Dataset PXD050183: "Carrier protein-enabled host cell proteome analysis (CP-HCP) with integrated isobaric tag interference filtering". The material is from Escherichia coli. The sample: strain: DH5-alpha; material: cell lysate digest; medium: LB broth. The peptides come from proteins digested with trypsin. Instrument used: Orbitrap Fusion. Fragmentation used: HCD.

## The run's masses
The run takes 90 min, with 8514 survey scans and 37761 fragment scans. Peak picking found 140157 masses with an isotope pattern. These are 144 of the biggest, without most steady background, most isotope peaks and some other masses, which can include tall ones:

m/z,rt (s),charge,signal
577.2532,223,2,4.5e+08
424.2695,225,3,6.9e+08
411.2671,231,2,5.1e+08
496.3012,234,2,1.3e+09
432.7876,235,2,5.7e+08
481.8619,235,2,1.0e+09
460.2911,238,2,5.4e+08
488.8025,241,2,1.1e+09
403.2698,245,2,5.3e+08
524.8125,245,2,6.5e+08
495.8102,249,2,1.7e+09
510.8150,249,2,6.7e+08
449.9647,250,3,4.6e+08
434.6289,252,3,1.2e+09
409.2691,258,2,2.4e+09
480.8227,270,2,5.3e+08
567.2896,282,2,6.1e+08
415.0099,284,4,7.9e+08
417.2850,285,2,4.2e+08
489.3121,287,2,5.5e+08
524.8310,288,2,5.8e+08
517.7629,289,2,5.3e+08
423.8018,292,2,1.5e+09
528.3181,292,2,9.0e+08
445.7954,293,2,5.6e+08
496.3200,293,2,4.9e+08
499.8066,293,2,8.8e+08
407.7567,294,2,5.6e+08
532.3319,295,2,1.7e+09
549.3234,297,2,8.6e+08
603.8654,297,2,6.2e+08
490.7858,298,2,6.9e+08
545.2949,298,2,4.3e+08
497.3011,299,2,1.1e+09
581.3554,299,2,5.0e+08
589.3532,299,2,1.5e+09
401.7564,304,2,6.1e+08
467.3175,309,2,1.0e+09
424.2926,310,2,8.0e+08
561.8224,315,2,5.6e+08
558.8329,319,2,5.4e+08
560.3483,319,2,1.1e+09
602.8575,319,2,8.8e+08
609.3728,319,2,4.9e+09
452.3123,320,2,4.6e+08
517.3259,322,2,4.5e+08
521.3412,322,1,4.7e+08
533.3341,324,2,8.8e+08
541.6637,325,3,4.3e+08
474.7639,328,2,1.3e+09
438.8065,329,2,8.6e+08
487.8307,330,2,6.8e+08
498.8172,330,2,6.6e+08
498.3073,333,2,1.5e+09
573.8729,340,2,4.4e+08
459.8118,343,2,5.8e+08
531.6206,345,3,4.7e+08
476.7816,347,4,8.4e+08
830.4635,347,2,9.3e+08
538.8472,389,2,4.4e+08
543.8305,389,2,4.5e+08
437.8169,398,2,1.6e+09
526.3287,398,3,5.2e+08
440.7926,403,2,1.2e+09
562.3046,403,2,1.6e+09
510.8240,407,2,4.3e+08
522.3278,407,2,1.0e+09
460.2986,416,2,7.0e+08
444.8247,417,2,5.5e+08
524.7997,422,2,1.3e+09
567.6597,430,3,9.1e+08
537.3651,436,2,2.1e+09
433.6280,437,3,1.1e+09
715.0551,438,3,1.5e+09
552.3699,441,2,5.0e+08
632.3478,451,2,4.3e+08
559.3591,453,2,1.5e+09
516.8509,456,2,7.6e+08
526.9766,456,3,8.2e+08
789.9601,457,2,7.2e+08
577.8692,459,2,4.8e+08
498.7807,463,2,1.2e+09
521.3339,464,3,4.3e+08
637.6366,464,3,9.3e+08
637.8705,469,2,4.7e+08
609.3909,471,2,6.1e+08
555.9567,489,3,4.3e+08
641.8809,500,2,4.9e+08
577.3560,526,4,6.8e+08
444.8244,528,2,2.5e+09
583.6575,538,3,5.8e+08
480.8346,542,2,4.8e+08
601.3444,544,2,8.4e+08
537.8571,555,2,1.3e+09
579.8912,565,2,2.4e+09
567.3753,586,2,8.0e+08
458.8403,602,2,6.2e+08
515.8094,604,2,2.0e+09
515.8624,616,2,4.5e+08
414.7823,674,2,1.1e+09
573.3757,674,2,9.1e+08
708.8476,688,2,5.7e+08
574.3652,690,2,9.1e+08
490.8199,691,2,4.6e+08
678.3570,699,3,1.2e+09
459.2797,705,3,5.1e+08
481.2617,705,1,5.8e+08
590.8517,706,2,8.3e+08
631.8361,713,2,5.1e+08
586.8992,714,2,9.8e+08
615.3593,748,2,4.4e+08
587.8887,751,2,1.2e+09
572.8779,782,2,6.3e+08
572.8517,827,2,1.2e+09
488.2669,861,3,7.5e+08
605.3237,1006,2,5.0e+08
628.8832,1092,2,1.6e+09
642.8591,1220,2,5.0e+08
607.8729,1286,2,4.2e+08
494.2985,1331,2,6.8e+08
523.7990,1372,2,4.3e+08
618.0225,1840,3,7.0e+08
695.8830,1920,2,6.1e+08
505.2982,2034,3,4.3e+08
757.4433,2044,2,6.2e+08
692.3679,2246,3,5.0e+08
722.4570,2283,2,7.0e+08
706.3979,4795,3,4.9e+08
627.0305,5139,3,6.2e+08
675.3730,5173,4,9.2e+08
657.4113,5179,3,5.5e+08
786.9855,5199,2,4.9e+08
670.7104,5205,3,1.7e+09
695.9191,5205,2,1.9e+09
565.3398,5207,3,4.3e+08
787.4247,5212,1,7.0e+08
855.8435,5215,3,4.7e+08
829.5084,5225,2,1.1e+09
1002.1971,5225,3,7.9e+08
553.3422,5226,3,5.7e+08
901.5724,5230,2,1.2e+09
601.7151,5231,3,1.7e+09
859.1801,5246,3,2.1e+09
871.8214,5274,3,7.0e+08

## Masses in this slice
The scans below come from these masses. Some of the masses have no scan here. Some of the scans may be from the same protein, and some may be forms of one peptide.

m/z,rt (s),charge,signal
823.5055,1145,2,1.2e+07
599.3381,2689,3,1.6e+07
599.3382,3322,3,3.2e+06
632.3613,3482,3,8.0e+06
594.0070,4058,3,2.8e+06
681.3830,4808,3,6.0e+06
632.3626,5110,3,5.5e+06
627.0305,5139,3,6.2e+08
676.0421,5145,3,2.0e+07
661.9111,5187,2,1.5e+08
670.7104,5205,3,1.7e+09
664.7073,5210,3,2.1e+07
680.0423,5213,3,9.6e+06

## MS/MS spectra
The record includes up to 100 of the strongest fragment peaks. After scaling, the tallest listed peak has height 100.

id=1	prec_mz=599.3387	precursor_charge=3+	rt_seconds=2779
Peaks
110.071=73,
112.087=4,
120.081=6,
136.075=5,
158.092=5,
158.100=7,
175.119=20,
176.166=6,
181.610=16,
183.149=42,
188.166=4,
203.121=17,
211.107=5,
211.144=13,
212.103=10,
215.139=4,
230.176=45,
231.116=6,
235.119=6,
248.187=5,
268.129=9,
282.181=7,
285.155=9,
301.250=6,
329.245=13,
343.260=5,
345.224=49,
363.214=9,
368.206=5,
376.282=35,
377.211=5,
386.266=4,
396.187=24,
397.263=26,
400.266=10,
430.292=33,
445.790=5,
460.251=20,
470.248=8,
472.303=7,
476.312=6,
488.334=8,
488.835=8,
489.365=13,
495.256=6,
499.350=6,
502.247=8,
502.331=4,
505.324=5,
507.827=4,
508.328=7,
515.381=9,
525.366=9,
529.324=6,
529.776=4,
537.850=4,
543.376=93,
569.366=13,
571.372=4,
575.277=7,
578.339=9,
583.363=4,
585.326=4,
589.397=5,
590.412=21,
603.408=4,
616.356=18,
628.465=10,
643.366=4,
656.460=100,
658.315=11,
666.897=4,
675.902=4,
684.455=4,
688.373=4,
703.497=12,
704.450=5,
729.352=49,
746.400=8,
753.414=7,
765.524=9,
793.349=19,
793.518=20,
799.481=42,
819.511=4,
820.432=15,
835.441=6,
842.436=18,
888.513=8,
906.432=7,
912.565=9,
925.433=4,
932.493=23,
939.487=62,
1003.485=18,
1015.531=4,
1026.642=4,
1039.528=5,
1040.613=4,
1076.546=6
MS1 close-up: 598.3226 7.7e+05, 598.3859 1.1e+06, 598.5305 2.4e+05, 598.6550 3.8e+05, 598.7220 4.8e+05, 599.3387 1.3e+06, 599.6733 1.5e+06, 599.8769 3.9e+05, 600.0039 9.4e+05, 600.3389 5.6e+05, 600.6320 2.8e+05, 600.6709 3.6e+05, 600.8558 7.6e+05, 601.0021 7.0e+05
Top candidate: [+229.1629]-VTLIHPIAM[+15.9949]DDGLR (prob. 99%)
Fragment annotation: 110.071: imm H | 112.087: imm R-NH3 | 158.092: y1-NH3 | 175.119: y1 | 282.181: int PIA | 329.245: b1 | 345.224: y3 | 397.263: b5++ | 430.292: b2 | 445.790: b6++ | 460.251: y4 | 470.248: y9-CH4SO++ | 502.247: y9++ | 502.331: b7++ | 515.381: a3 | 525.366: b3-H2O | 537.850: b8++ | 543.376: b3 | 575.277: y5 | 628.465: a4 | 656.460: b4 | 658.315: y6-CH4SO | 729.352: y7-CH4SO | 765.524: a5 | 793.349: y7 | 793.518: b5 | 842.436: y8-CH4SO | 906.432: y8 | 1003.485: y9

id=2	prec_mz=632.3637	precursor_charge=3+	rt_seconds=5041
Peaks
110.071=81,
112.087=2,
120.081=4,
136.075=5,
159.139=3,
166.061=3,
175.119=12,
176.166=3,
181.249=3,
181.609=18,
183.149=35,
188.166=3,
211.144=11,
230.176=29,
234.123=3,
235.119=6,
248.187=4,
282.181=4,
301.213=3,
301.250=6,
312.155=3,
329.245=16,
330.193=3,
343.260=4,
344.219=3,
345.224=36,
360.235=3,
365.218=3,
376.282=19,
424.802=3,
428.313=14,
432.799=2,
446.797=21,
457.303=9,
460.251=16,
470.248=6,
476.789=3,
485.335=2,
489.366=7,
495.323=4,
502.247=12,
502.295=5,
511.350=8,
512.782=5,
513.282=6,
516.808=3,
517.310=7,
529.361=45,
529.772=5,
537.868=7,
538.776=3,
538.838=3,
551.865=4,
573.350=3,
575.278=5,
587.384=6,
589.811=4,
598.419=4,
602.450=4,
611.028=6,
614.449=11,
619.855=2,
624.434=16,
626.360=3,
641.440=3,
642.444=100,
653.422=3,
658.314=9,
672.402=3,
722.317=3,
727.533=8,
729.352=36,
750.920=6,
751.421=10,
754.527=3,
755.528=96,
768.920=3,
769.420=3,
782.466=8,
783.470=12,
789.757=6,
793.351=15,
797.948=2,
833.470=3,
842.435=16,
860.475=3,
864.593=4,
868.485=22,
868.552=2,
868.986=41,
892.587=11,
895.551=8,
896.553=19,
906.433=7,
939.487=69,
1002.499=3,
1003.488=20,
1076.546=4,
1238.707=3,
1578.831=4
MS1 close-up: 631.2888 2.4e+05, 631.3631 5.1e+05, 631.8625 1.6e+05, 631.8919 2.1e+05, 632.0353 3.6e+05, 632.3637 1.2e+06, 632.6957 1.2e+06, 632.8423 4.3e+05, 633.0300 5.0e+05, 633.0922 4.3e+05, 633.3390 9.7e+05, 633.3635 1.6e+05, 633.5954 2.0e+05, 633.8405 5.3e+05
Relative to scan 1, the neutral mass is about 99.07 Da heavier. The peaks in common include that scan's y1, y3, y4, y5, y7, y8, y9 and y9++. Shifted by that mass, divided by the ion's charge: scan 1's b2 to 529.361 (b3 here), b3 to 642.444 (b4 here), b4 to 755.528 (b5 here), b5 to 892.587 (b6 here), b5++ to 446.797 (b6++ here).
Top candidate: [+229.1629]-VVTLIHPIAM[+15.9949]DDGLR (prob. 99%)
Fragment annotation: 110.071: imm H | 112.087: imm R-NH3 | 175.119: y1 | 183.149: int PI-CO | 211.144: int PI | 235.119: int HP | 282.181: int PIA | 301.250: a1 | 329.245: b1 | 345.224: y3 | 428.313: b2 | 446.797: b6++ | 460.251: y4 | 470.248: y9-CH4SO++ | 495.323: b7++ | 502.247: y9++ | 511.350: b3-H2O | 529.361: b3 | 551.865: b8++ | 575.278: y5 | 587.384: b9++ | 611.028: precursor-CH4SO+++ | 614.449: a4 | 624.434: b4-H2O | 626.360: precursor-H2O+++ | 642.444: b4 | 658.314: y6-CH4SO | 722.317: y6 | 727.533: a5 | 729.352: y7-CH4SO | 755.528: b5 | 793.351: y7 | 842.435: y8-CH4SO | 864.593: a6 | 892.587: b6 | 906.433: y8 | 939.487: y9-CH4SO | 1003.488: y9 | 1076.546: y10-CH4SO

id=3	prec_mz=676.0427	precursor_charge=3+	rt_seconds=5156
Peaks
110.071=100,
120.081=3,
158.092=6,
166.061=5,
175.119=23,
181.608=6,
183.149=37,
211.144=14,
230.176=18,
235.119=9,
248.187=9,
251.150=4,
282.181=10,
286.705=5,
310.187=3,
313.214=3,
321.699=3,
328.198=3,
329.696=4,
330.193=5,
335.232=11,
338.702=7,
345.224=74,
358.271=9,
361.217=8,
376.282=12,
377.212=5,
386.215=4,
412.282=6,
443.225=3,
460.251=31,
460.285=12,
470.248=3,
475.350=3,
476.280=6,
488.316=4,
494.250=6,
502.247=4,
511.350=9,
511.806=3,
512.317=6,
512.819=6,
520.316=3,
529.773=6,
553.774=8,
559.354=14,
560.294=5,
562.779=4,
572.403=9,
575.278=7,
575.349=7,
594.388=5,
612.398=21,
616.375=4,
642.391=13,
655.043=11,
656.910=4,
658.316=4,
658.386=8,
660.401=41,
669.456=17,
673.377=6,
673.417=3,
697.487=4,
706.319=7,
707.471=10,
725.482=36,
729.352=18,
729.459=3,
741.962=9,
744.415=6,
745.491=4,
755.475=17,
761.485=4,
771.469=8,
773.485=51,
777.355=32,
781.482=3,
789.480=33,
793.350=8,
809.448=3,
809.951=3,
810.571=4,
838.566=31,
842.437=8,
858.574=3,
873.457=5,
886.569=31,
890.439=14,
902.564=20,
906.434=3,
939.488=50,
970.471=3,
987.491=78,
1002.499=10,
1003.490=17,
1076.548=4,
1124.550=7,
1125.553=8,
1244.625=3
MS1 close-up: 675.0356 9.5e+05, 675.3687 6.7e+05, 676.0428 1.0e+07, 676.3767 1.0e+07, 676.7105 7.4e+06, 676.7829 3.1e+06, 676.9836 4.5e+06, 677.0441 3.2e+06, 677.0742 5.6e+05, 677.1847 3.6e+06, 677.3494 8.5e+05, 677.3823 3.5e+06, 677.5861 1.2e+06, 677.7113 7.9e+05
Relative to scan 2, this peptide measures about 131.04 Da heavier. The peaks in common include that scan's y1, y3, y4 and y5.
Top candidate: [+229.1629]-M[+15.9949]VVTLIHPIAMDDGLR (prob. 98%)
Fragment annotation: 110.071: imm H | 158.092: y1-NH3 | 175.119: y1 | 282.181: int PIA | 328.198: y3-NH3 | 345.224: y3 | 443.225: y4-NH3 | 460.251: y4 | 494.250: y9++ | 520.316: b7++ | 553.774: y10-H2O++ | 562.779: y10++ | 575.278: y5 | 616.375: b9-H2O++ | 658.386: b4-H2O | 706.319: y6 | 771.469: b5-H2O | 777.355: y7 | 789.480: b5 | 838.566: b6-CH4SO | 890.439: y8 | 902.564: b6 | 970.471: y9-NH3 | 987.491: y9 | 1124.550: y10 | 1125.553: y10 iso1

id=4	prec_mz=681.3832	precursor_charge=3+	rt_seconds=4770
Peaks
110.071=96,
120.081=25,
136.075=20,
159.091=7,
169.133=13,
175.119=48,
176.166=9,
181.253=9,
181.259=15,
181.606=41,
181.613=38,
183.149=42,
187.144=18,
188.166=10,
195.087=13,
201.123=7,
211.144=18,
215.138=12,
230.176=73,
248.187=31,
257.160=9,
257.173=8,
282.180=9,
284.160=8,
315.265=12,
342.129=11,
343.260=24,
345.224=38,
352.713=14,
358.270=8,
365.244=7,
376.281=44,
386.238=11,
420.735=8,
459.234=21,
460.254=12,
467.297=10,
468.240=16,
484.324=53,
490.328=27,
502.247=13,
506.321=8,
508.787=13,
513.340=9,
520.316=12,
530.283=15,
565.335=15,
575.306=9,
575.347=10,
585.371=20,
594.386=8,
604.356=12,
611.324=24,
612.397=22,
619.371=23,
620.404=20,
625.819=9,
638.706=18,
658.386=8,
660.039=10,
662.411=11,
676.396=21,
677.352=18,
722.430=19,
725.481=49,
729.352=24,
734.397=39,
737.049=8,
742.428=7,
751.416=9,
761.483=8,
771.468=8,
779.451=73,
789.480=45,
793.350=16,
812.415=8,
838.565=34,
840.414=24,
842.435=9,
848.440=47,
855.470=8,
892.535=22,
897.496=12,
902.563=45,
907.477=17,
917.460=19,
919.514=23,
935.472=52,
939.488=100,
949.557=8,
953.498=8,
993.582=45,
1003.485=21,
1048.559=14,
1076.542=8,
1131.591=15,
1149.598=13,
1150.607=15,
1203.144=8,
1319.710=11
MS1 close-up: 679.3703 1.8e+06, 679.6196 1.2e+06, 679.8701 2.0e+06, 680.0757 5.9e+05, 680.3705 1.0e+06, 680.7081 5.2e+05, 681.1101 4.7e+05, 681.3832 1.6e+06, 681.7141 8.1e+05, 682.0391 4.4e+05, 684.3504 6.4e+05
Top candidate: [+229.1629]-IFEDNSLTIGHTPLVR picked at isotope +1 (prob. 90%)
Fragment annotation: 110.071: imm H | 120.081: imm F | 175.119: y1 | 257.160: y2-NH3 | 315.265: a1 | 343.260: b1 | 352.713: y6-H2O++ | 467.297: y4-NH3 | 484.324: y4 | 490.328: b2 | 585.371: y5 | 619.371: b3 | 722.430: y6 | 734.397: b4 | 779.451: y7 | 848.440: b5 | 892.535: y8 | 907.477: a6 | 917.460: b6-H2O | 935.472: b6 | 993.582: y9 | 1048.559: b7 | 1131.591: b8-H2O | 1149.598: b8 | 1150.607: b8 iso1 | 1319.710: b10
Likely co-fragmented peptide: [+229.1629]-M[+15.9949]VVTLIHPIAM[+15.9949]DDGLR, 3+, precursor 681.37. Ions: 345.224: y3 | 460.254: y4 | 575.347: b3 | 676.396: b4 | 789.480: b5 | 793.350: y7 | 902.563: b6 | 1003.485: y9

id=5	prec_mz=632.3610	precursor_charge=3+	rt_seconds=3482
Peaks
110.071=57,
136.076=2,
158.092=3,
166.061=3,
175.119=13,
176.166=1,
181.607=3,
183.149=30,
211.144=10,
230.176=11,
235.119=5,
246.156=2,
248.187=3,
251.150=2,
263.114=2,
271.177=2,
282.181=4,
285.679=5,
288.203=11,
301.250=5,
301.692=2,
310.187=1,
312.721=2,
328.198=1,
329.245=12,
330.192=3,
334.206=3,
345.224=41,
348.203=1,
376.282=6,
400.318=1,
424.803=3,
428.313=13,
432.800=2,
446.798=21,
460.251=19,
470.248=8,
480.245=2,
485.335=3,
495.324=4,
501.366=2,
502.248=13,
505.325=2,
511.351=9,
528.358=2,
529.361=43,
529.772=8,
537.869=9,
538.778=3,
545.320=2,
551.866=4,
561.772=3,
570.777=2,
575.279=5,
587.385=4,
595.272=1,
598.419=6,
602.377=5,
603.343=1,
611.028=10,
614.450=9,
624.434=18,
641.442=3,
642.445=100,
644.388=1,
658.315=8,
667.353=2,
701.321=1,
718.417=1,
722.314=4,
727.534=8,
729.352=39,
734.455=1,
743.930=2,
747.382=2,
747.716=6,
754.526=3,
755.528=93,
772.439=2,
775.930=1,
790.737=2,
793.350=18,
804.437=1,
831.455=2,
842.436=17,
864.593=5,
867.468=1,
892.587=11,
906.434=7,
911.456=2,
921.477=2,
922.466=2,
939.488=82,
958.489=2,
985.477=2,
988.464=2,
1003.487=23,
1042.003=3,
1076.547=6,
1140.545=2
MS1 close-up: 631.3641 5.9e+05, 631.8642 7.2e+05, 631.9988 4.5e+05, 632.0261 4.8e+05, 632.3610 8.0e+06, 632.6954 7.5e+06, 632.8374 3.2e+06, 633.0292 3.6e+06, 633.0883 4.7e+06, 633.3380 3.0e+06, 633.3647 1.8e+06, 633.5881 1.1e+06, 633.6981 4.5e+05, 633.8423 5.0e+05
The same precursor as scan 2, but 26 min earlier. The peaks in common include scan 2's y3, y4, y5, y6, y7, y8, y9 and y9++.
Top candidate: [+229.1629]-VVTLIHPIAM[+15.9949]DDGLR (prob. 99%)
Fragment annotation: 110.071: imm H | 158.092: y1-NH3 | 175.119: y1 | 183.149: int PI-CO | 211.144: int PI | 235.119: int HP | 251.150: int IH | 271.177: y2-NH3 | 282.181: int PIA | 288.203: y2 | 328.198: y3-NH3 | 345.224: y3 | 348.203: int IHP | 428.313: b2 | 446.798: b6++ | 460.251: y4 | 470.248: y9-CH4SO++ | 495.324: b7++ | 501.366: a3 | 502.248: y9++ | 511.351: b3-H2O | 529.361: b3 | 538.778: y10-CH4SO++ | 551.866: b8++ | 561.772: y10-H2O++ | 570.777: y10++ | 575.279: y5 | 587.385: b9++ | 611.028: precursor-CH4SO+++ | 624.434: b4-H2O | 642.445: b4 | 658.315: y6-CH4SO | 718.417: b11++ | 722.314: y6 | 729.352: y7-CH4SO | 755.528: b5 | 775.930: b12++ | 793.350: y7 | 804.437: b13++ | 842.436: y8-CH4SO | 864.593: a6 | 892.587: b6 | 906.434: y8 | 939.488: y9-CH4SO | 985.477: y9-H2O | 1003.487: y9 | 1076.547: y10-CH4SO | 1140.545: y10

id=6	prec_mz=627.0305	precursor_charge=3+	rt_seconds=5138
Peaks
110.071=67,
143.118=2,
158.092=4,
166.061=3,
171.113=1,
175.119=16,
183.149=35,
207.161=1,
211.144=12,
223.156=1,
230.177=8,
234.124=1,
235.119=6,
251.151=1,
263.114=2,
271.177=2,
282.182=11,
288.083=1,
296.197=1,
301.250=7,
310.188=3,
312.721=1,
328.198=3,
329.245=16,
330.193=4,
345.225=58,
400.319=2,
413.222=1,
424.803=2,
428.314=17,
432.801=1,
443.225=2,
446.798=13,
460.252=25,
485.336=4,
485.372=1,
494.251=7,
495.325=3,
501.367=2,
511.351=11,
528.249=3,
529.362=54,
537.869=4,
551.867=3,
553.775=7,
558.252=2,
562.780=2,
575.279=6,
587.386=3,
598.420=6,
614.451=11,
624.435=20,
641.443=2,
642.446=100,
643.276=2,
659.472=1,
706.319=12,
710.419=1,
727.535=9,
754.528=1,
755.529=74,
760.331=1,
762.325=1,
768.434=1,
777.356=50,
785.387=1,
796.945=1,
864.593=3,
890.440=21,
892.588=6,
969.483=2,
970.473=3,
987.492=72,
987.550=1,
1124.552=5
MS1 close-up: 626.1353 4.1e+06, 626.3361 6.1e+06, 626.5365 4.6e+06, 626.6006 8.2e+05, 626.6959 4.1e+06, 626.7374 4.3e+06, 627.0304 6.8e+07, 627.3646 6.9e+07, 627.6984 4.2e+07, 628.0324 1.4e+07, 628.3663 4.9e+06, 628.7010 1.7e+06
Against scan 5, this peptide measures about 15.99 Da lighter. Shared peaks include that scan's b6++, b7++, b8++, b9++, y1, y3, y4 and y5. Shifted by that mass, divided by the ion's charge: that scan's b11++ to 710.419, y6 to 706.319, y7 to 777.356, y8 to 890.440, y9 to 987.492.
Top candidate: [+229.1629]-VVTLIHPIAMDDGLR (prob. 99%)
Fragment annotation: 110.071: imm H | 143.118: int GL-CO | 158.092: y1-NH3 | 171.113: int GL | 175.119: y1 | 183.149: int PI-CO | 211.144: int PI | 223.156: int IH-CO | 235.119: int HP | 251.151: int IH | 271.177: y2-NH3 | 282.182: int PIA | 288.083: int DDG | 328.198: y3-NH3 | 345.225: y3 | 400.319: a2 | 413.222: int PIAM | 428.314: b2 | 443.225: y4-NH3 | 446.798: b6++ | 460.252: y4 | 494.251: y9++ | 495.325: b7++ | 501.367: a3 | 511.351: b3-H2O | 528.249: int PIAMD | 529.362: b3 | 551.867: b8++ | 553.775: y10-H2O++ | 558.252: y5-NH3 | 562.780: y10++ | 575.279: y5 | 587.386: b9++ | 624.435: b4-H2O | 642.446: b4 | 643.276: int PIAMDD | 706.319: y6 | 710.419: b11++ | 755.529: b5 | 760.331: y7-NH3 | 777.356: y7 | 864.593: a6 | 890.440: y8 | 892.588: b6 | 969.483: y9-H2O | 970.473: y9-NH3 | 987.492: y9 | 1124.552: y10

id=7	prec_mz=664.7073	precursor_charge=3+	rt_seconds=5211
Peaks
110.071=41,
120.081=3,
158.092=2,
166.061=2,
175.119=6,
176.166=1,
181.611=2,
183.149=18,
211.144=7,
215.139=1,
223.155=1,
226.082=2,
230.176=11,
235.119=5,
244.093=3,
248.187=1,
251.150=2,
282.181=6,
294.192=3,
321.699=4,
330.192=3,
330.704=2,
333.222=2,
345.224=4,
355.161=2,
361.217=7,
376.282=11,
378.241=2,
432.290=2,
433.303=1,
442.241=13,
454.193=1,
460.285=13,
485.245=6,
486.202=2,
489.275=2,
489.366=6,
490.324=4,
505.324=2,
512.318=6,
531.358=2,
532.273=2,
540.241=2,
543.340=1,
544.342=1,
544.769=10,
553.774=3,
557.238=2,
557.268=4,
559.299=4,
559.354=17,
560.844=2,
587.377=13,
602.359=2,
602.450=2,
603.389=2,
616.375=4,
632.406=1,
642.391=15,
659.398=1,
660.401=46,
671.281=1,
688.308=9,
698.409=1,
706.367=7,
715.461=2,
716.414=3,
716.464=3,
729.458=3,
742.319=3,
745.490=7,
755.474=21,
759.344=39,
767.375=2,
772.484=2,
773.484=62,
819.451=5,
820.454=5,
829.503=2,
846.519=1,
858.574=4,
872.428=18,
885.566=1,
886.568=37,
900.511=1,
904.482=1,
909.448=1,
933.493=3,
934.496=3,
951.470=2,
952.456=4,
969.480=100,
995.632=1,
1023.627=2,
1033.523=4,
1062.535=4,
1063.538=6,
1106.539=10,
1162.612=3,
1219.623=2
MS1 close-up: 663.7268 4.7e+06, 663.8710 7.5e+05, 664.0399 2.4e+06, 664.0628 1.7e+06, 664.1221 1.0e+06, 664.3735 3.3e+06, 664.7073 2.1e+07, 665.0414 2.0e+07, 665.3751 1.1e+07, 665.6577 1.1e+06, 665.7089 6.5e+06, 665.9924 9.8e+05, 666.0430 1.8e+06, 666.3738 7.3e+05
Relative to scan 6, this peptide measures about 113.03 Da heavier. Recurring here: that scan's y1 and y3. Moved by the same mass: scan 6's y5 to 688.308 (y6 here).
Top candidate: [+229.1629]-MVVTLIHPIAMDD[-18.0106]GLR (prob. 85%)
Fragment annotation: 110.071: imm H | 158.092: y1-NH3 | 175.119: y1 | 183.149: int PI-CO | 211.144: int PI | 215.139: int TL | 223.155: int IH-CO | 235.119: int HP | 251.150: int IH | 282.181: int PIA | 345.224: y3 | 442.241: y4 | 460.285: b2 | 485.245: y9++ | 512.318: b7++ | 531.358: a3 | 540.241: y5-NH3 | 544.769: y10-H2O++ | 553.774: y10++ | 557.268: y5 | 559.354: b3 | 560.844: b8++ | 642.391: b4-H2O | 660.401: b4 | 671.281: y6-NH3 | 688.308: y6 | 742.319: y7-NH3 | 755.474: b5-H2O | 759.344: y7 | 773.484: b5 | 858.574: a6 | 872.428: y8 | 886.568: b6 | 951.470: y9-H2O | 952.456: y9-NH3 | 969.480: y9 | 995.632: a7 | 1023.627: b7 | 1106.539: y10 | 1219.623: y11

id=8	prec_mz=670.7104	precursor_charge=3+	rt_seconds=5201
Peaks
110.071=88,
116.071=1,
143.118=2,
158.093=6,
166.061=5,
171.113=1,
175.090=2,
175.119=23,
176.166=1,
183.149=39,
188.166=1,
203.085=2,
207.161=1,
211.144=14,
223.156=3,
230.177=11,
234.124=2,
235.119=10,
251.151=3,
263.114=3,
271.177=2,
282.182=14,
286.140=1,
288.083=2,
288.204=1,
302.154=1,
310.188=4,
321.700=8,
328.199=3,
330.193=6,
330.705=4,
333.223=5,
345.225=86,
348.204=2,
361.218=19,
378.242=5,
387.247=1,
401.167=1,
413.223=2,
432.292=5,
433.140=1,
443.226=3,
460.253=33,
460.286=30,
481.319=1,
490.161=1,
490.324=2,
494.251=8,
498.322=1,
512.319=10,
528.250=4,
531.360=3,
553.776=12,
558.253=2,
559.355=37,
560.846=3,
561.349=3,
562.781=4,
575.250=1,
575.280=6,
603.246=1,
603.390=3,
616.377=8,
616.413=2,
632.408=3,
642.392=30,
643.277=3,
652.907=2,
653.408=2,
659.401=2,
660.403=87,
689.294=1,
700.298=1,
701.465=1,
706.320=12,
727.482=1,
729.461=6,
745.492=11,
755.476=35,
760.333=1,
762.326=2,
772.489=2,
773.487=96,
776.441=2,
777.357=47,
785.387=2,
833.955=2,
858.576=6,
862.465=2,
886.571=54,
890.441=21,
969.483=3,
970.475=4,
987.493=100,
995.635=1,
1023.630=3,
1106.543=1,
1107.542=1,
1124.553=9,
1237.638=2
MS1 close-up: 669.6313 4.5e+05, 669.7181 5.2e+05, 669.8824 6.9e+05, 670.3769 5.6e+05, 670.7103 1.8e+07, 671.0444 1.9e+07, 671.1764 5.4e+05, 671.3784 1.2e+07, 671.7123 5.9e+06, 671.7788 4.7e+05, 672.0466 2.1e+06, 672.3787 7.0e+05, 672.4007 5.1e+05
Against scan 3, the neutral mass is about 16.00 Da lighter. The peaks in common include that scan's y5, y6, y7, y8, y9, y9++, y10 and y10++. Moved by the same mass, divided by the ion's charge: scan 3's b5 to 773.487, b6 to 886.571, b7++ to 512.319.
Top candidate: [+229.1629]-MVVTLIHPIAMDDGLR (prob. 99%)
Fragment annotation: 110.071: imm H | 143.118: int GL-CO | 158.093: y1-NH3 | 171.113: int GL | 175.090: int AM-CO | 175.119: y1 | 183.149: int PI-CO | 203.085: int AM | 211.144: int PI | 223.156: int IH-CO | 235.119: int HP | 251.151: int IH | 271.177: y2-NH3 | 282.182: int PIA | 286.140: int DGL | 288.083: int DDG | 288.204: y2 | 328.199: y3-NH3 | 345.225: y3 | 348.204: int IHP | 401.167: int DDGL | 413.223: int PIAM | 433.140: int AMDD | 443.226: y4-NH3 | 460.253: y4 | 494.251: y9++ | 512.319: b7++ | 528.250: int PIAMD | 553.776: y10-H2O++ | 558.253: y5-NH3 | 559.355: b3 | 560.846: b8++ | 561.349: b8++ iso1 | 562.781: y10++ | 575.280: y5 | 642.392: b4-H2O | 643.277: int PIAMDD | 652.907: b10++ | 653.408: b10++ iso1 | 660.403: b4 | 689.294: y6-NH3 | 706.320: y6 | 755.476: b5-H2O | 760.333: y7-NH3 | 773.487: b5 | 777.357: y7 | 858.576: a6 | 886.571: b6 | 890.441: y8 | 969.483: y9-H2O | 970.475: y9-NH3 | 987.493: y9 | 995.635: a7 | 1023.630: b7 | 1106.543: y10-H2O | 1107.542: y10-H2O iso1 | 1124.553: y10 | 1237.638: y11

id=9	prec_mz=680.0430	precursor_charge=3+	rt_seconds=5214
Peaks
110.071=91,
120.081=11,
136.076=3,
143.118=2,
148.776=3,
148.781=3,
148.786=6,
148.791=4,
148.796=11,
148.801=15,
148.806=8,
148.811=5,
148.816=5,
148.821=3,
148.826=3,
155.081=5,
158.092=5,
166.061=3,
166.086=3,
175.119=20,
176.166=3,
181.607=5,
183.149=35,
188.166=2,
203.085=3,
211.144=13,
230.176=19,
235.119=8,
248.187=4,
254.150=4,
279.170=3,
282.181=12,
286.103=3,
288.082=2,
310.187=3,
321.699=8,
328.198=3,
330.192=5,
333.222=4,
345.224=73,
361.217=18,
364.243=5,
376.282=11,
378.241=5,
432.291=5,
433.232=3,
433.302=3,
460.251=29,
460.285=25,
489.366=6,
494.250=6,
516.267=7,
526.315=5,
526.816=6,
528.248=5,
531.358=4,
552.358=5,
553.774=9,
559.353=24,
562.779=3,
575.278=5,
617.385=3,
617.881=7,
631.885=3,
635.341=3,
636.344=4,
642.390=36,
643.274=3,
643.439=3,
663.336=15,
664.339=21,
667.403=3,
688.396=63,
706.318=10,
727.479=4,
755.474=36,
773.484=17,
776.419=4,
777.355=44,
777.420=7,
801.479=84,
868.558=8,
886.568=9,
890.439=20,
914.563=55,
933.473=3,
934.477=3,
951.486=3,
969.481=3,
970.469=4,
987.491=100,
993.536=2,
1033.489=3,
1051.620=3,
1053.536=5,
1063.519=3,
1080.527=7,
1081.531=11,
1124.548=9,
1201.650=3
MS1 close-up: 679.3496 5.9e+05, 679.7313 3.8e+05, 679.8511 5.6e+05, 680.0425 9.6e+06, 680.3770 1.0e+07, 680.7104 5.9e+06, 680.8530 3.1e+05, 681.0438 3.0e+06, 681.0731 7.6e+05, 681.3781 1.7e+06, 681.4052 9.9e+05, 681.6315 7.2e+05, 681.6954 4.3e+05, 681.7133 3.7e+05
Against scan 8, this peptide measures about 28.00 Da heavier. The peaks in common include scan 8's y5, y6, y7, y8, y9, y9++, y10 and y10++. Shifted by that mass, divided by the ion's charge: that scan's b4 to 688.396, b5 to 801.479, b6 to 914.563, b7 to 1051.620, b7++ to 526.315.
Top candidate: [+229.1629]-MVVT[+27.9949]LIHPIAMDDGLR (prob. 90%)
Fragment annotation: 110.071: imm H | 158.092: y1-NH3 | 175.119: y1 | 183.149: int PI-CO | 203.085: int AM | 211.144: int PI | 235.119: int HP | 282.181: int PIA | 288.082: int DDG | 328.198: y3-NH3 | 345.224: y3 | 460.251: y4 | 494.250: y9++ | 526.315: b7++ | 526.816: b7++ iso1 | 528.248: int PIAMD | 553.774: y10-H2O++ | 559.353: b3 | 562.779: y10++ | 575.278: y5 | 643.274: int PIAMDD | 688.396: b4 | 706.318: y6 | 773.484: a5 | 777.355: y7 | 801.479: b5 | 886.568: a6 | 890.439: y8 | 914.563: b6 | 969.481: y9-H2O | 970.469: y9-NH3 | 987.491: y9 | 1051.620: b7 | 1124.548: y10

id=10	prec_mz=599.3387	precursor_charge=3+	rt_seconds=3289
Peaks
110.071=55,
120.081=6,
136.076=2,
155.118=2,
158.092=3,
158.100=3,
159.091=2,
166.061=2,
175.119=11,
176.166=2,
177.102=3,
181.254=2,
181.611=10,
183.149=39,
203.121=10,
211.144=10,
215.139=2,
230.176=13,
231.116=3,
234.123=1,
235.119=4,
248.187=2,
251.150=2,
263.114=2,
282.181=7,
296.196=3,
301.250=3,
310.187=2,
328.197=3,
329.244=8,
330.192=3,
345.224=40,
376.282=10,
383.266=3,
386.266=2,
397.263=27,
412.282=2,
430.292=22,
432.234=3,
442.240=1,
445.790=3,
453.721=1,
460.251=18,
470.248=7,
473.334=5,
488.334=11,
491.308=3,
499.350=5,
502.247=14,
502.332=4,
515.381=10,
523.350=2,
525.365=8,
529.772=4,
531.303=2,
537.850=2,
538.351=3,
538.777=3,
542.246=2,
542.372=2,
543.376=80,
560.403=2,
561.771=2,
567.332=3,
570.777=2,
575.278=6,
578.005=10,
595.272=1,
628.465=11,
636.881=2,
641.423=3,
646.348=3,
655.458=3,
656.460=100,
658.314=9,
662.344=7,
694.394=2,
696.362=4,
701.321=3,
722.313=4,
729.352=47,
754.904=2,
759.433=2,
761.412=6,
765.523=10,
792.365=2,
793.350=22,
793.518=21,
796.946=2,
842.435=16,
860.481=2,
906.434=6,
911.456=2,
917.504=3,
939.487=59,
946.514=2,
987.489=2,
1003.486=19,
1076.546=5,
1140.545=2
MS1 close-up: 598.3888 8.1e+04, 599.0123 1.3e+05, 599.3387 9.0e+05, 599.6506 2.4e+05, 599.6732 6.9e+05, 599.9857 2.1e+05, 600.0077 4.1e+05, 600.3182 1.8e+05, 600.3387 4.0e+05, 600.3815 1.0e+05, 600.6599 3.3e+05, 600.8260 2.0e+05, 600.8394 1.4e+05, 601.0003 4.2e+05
The same precursor as scan 1, but 9 min later. The peaks in common include scan 1's y1, y3, y4, y5, y7, y8, y9 and y9++.
Top candidate: [+229.1629]-VTLIHPIAM[+15.9949]DDGLR (prob. 99%)
Fragment annotation: 110.071: imm H | 158.092: y1-NH3 | 175.119: y1 | 183.149: int PI-CO | 211.144: int PI | 215.139: int TL | 235.119: int HP | 251.150: int IH | 282.181: int PIA | 328.197: y3-NH3 | 345.224: y3 | 397.263: b5++ | 442.240: y4-H2O | 445.790: b6++ | 453.721: y8++ | 460.251: y4 | 470.248: y9-CH4SO++ | 502.247: y9++ | 502.332: b7++ | 515.381: a3 | 525.365: b3-H2O | 537.850: b8++ | 538.351: b8++ iso1 | 538.777: y10-CH4SO++ | 543.376: b3 | 561.771: y10-H2O++ | 570.777: y10++ | 575.278: y5 | 578.005: precursor-CH4SO+++ | 656.460: b4 | 658.314: y6-CH4SO | 722.313: y6 | 729.352: y7-CH4SO | 754.904: b12++ | 765.523: a5 | 793.350: y7 | 793.518: b5 | 842.435: y8-CH4SO | 906.434: y8 | 939.487: y9-CH4SO | 1003.486: y9 | 1076.546: y10-CH4SO | 1140.545: y10

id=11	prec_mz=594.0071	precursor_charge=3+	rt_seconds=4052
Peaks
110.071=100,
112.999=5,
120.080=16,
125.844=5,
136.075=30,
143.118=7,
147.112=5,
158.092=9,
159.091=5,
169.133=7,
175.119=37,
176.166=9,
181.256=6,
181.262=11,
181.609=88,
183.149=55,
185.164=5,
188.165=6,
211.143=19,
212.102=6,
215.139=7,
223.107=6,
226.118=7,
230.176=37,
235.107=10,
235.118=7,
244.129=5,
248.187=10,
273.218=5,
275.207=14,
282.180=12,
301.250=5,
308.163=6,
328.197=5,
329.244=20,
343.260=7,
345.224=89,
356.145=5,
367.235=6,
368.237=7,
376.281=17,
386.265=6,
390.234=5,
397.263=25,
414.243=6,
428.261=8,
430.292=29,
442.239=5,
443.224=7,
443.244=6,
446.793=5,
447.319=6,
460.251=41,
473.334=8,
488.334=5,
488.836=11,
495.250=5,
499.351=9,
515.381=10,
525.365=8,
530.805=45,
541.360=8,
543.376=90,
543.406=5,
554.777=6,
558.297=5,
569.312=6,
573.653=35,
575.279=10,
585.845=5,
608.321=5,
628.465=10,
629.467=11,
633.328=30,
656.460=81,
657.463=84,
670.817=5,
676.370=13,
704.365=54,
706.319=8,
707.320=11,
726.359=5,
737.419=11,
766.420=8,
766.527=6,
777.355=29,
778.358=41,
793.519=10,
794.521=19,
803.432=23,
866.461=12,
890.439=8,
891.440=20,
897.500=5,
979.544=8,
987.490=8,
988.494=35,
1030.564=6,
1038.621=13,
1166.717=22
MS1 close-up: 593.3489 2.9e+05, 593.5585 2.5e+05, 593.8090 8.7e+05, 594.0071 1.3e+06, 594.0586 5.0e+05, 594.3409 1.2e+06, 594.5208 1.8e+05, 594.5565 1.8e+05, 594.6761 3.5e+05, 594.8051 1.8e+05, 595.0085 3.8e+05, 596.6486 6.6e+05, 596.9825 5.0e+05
Against scan 1, this peptide measures about 15.99 Da lighter. The peaks in common include that scan's b3, b4, b5, b5++, y1, y3, y4 and y5. Shifted by that mass: scan 1's y7 to 777.355, y8 to 890.439, y9 to 987.490.
Top candidate: [+229.1629]-VTLIHPIAMDDGLR (prob. 99%)
Fragment annotation: 110.071: imm H | 158.092: y1-NH3 | 175.119: y1 | 282.180: int PIA | 328.197: y3-NH3 | 345.224: y3 | 397.263: b5++ | 430.292: b2 | 442.239: y4-H2O | 443.224: y4-NH3 | 460.251: y4 | 515.381: a3 | 525.365: b3-H2O | 543.376: b3 | 575.279: y5 | 656.460: b4 | 706.319: y6 | 777.355: y7 | 793.519: b5 | 890.439: y8 | 987.490: y9

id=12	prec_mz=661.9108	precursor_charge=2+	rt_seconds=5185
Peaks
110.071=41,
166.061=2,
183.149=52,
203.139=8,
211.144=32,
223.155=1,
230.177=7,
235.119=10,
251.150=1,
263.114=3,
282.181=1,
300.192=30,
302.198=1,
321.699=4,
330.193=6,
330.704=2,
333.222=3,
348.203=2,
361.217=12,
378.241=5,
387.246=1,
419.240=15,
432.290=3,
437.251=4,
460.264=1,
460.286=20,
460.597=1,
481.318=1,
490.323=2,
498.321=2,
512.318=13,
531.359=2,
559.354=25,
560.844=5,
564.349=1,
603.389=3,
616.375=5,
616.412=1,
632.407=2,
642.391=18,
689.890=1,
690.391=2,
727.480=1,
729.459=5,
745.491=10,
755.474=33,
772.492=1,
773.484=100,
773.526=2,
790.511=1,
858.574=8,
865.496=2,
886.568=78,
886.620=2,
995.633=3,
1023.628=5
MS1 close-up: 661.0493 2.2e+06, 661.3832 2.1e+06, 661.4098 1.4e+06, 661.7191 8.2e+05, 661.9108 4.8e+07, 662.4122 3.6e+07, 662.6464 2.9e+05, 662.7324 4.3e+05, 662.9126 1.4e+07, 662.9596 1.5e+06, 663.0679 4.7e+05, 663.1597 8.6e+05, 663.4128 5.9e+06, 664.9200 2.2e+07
Compared with scan 8, this peptide measures about 687.30 Da lighter. Shared peaks include that scan's b3, b5, b6, b7, b7++ and b8++. Shifted by that mass: that scan's y8 to 203.139 (y2 here), y9 to 300.192 (y3 here), y10 to 437.251 (y4 here).
Top candidate: [+229.1629]-MVVTLIHPIA (prob. 99%)
Fragment annotation: 110.071: imm H | 183.149: int PI-CO | 203.139: y2 | 211.144: int PI | 223.155: int IH-CO | 235.119: int HP | 251.150: int IH | 282.181: y3-H2O | 300.192: y3 | 333.222: a1 | 348.203: int IHP | 361.217: b1 | 419.240: y4-H2O | 432.290: a2 | 437.251: y4 | 460.286: b2 | 512.318: b7++ | 531.359: a3 | 559.354: b3 | 560.844: b8++ | 642.391: b4-H2O | 745.491: a5 | 755.474: b5-H2O | 773.484: b5 | 858.574: a6 | 886.568: b6 | 995.633: a7 | 1023.628: b7

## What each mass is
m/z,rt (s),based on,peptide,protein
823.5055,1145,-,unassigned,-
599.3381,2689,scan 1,[+229.1629]-VTLIHPIAM[+15.9949]DDGLR,tufA
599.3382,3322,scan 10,[+229.1629]-VTLIHPIAM[+15.9949]DDGLR,tufA
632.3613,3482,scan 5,[+229.1629]-VVTLIHPIAM[+15.9949]DDGLR,tufA
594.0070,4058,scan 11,[+229.1629]-VTLIHPIAMDDGLR,tufA
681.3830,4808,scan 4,[+229.1629]-IFEDNSLTIGHTPLVR picked at isotope +1,cysK
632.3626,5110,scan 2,[+229.1629]-VVTLIHPIAM[+15.9949]DDGLR,tufA
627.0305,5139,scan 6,[+229.1629]-VVTLIHPIAMDDGLR,tufA
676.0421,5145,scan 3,[+229.1629]-M[+15.9949]VVTLIHPIAMDDGLR,tufA
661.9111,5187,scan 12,[+229.1629]-MVVTLIHPIA,tufA
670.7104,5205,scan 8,[+229.1629]-MVVTLIHPIAMDDGLR,tufA
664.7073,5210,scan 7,[+229.1629]-MVVTLIHPIAMDD[-18.0106]GLR,tufA
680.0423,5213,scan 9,[+229.1629]-MVVT[+27.9949]LIHPIAMDDGLR,tufA

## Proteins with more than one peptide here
- Scans 1, 2, 3, 5, 6, 7, 8, 9, 10, 11 and 12: 4 peptides of Elongation factor Tu (tufA, P0A6N3). These scans cover residues 359-374 of its 394 residues.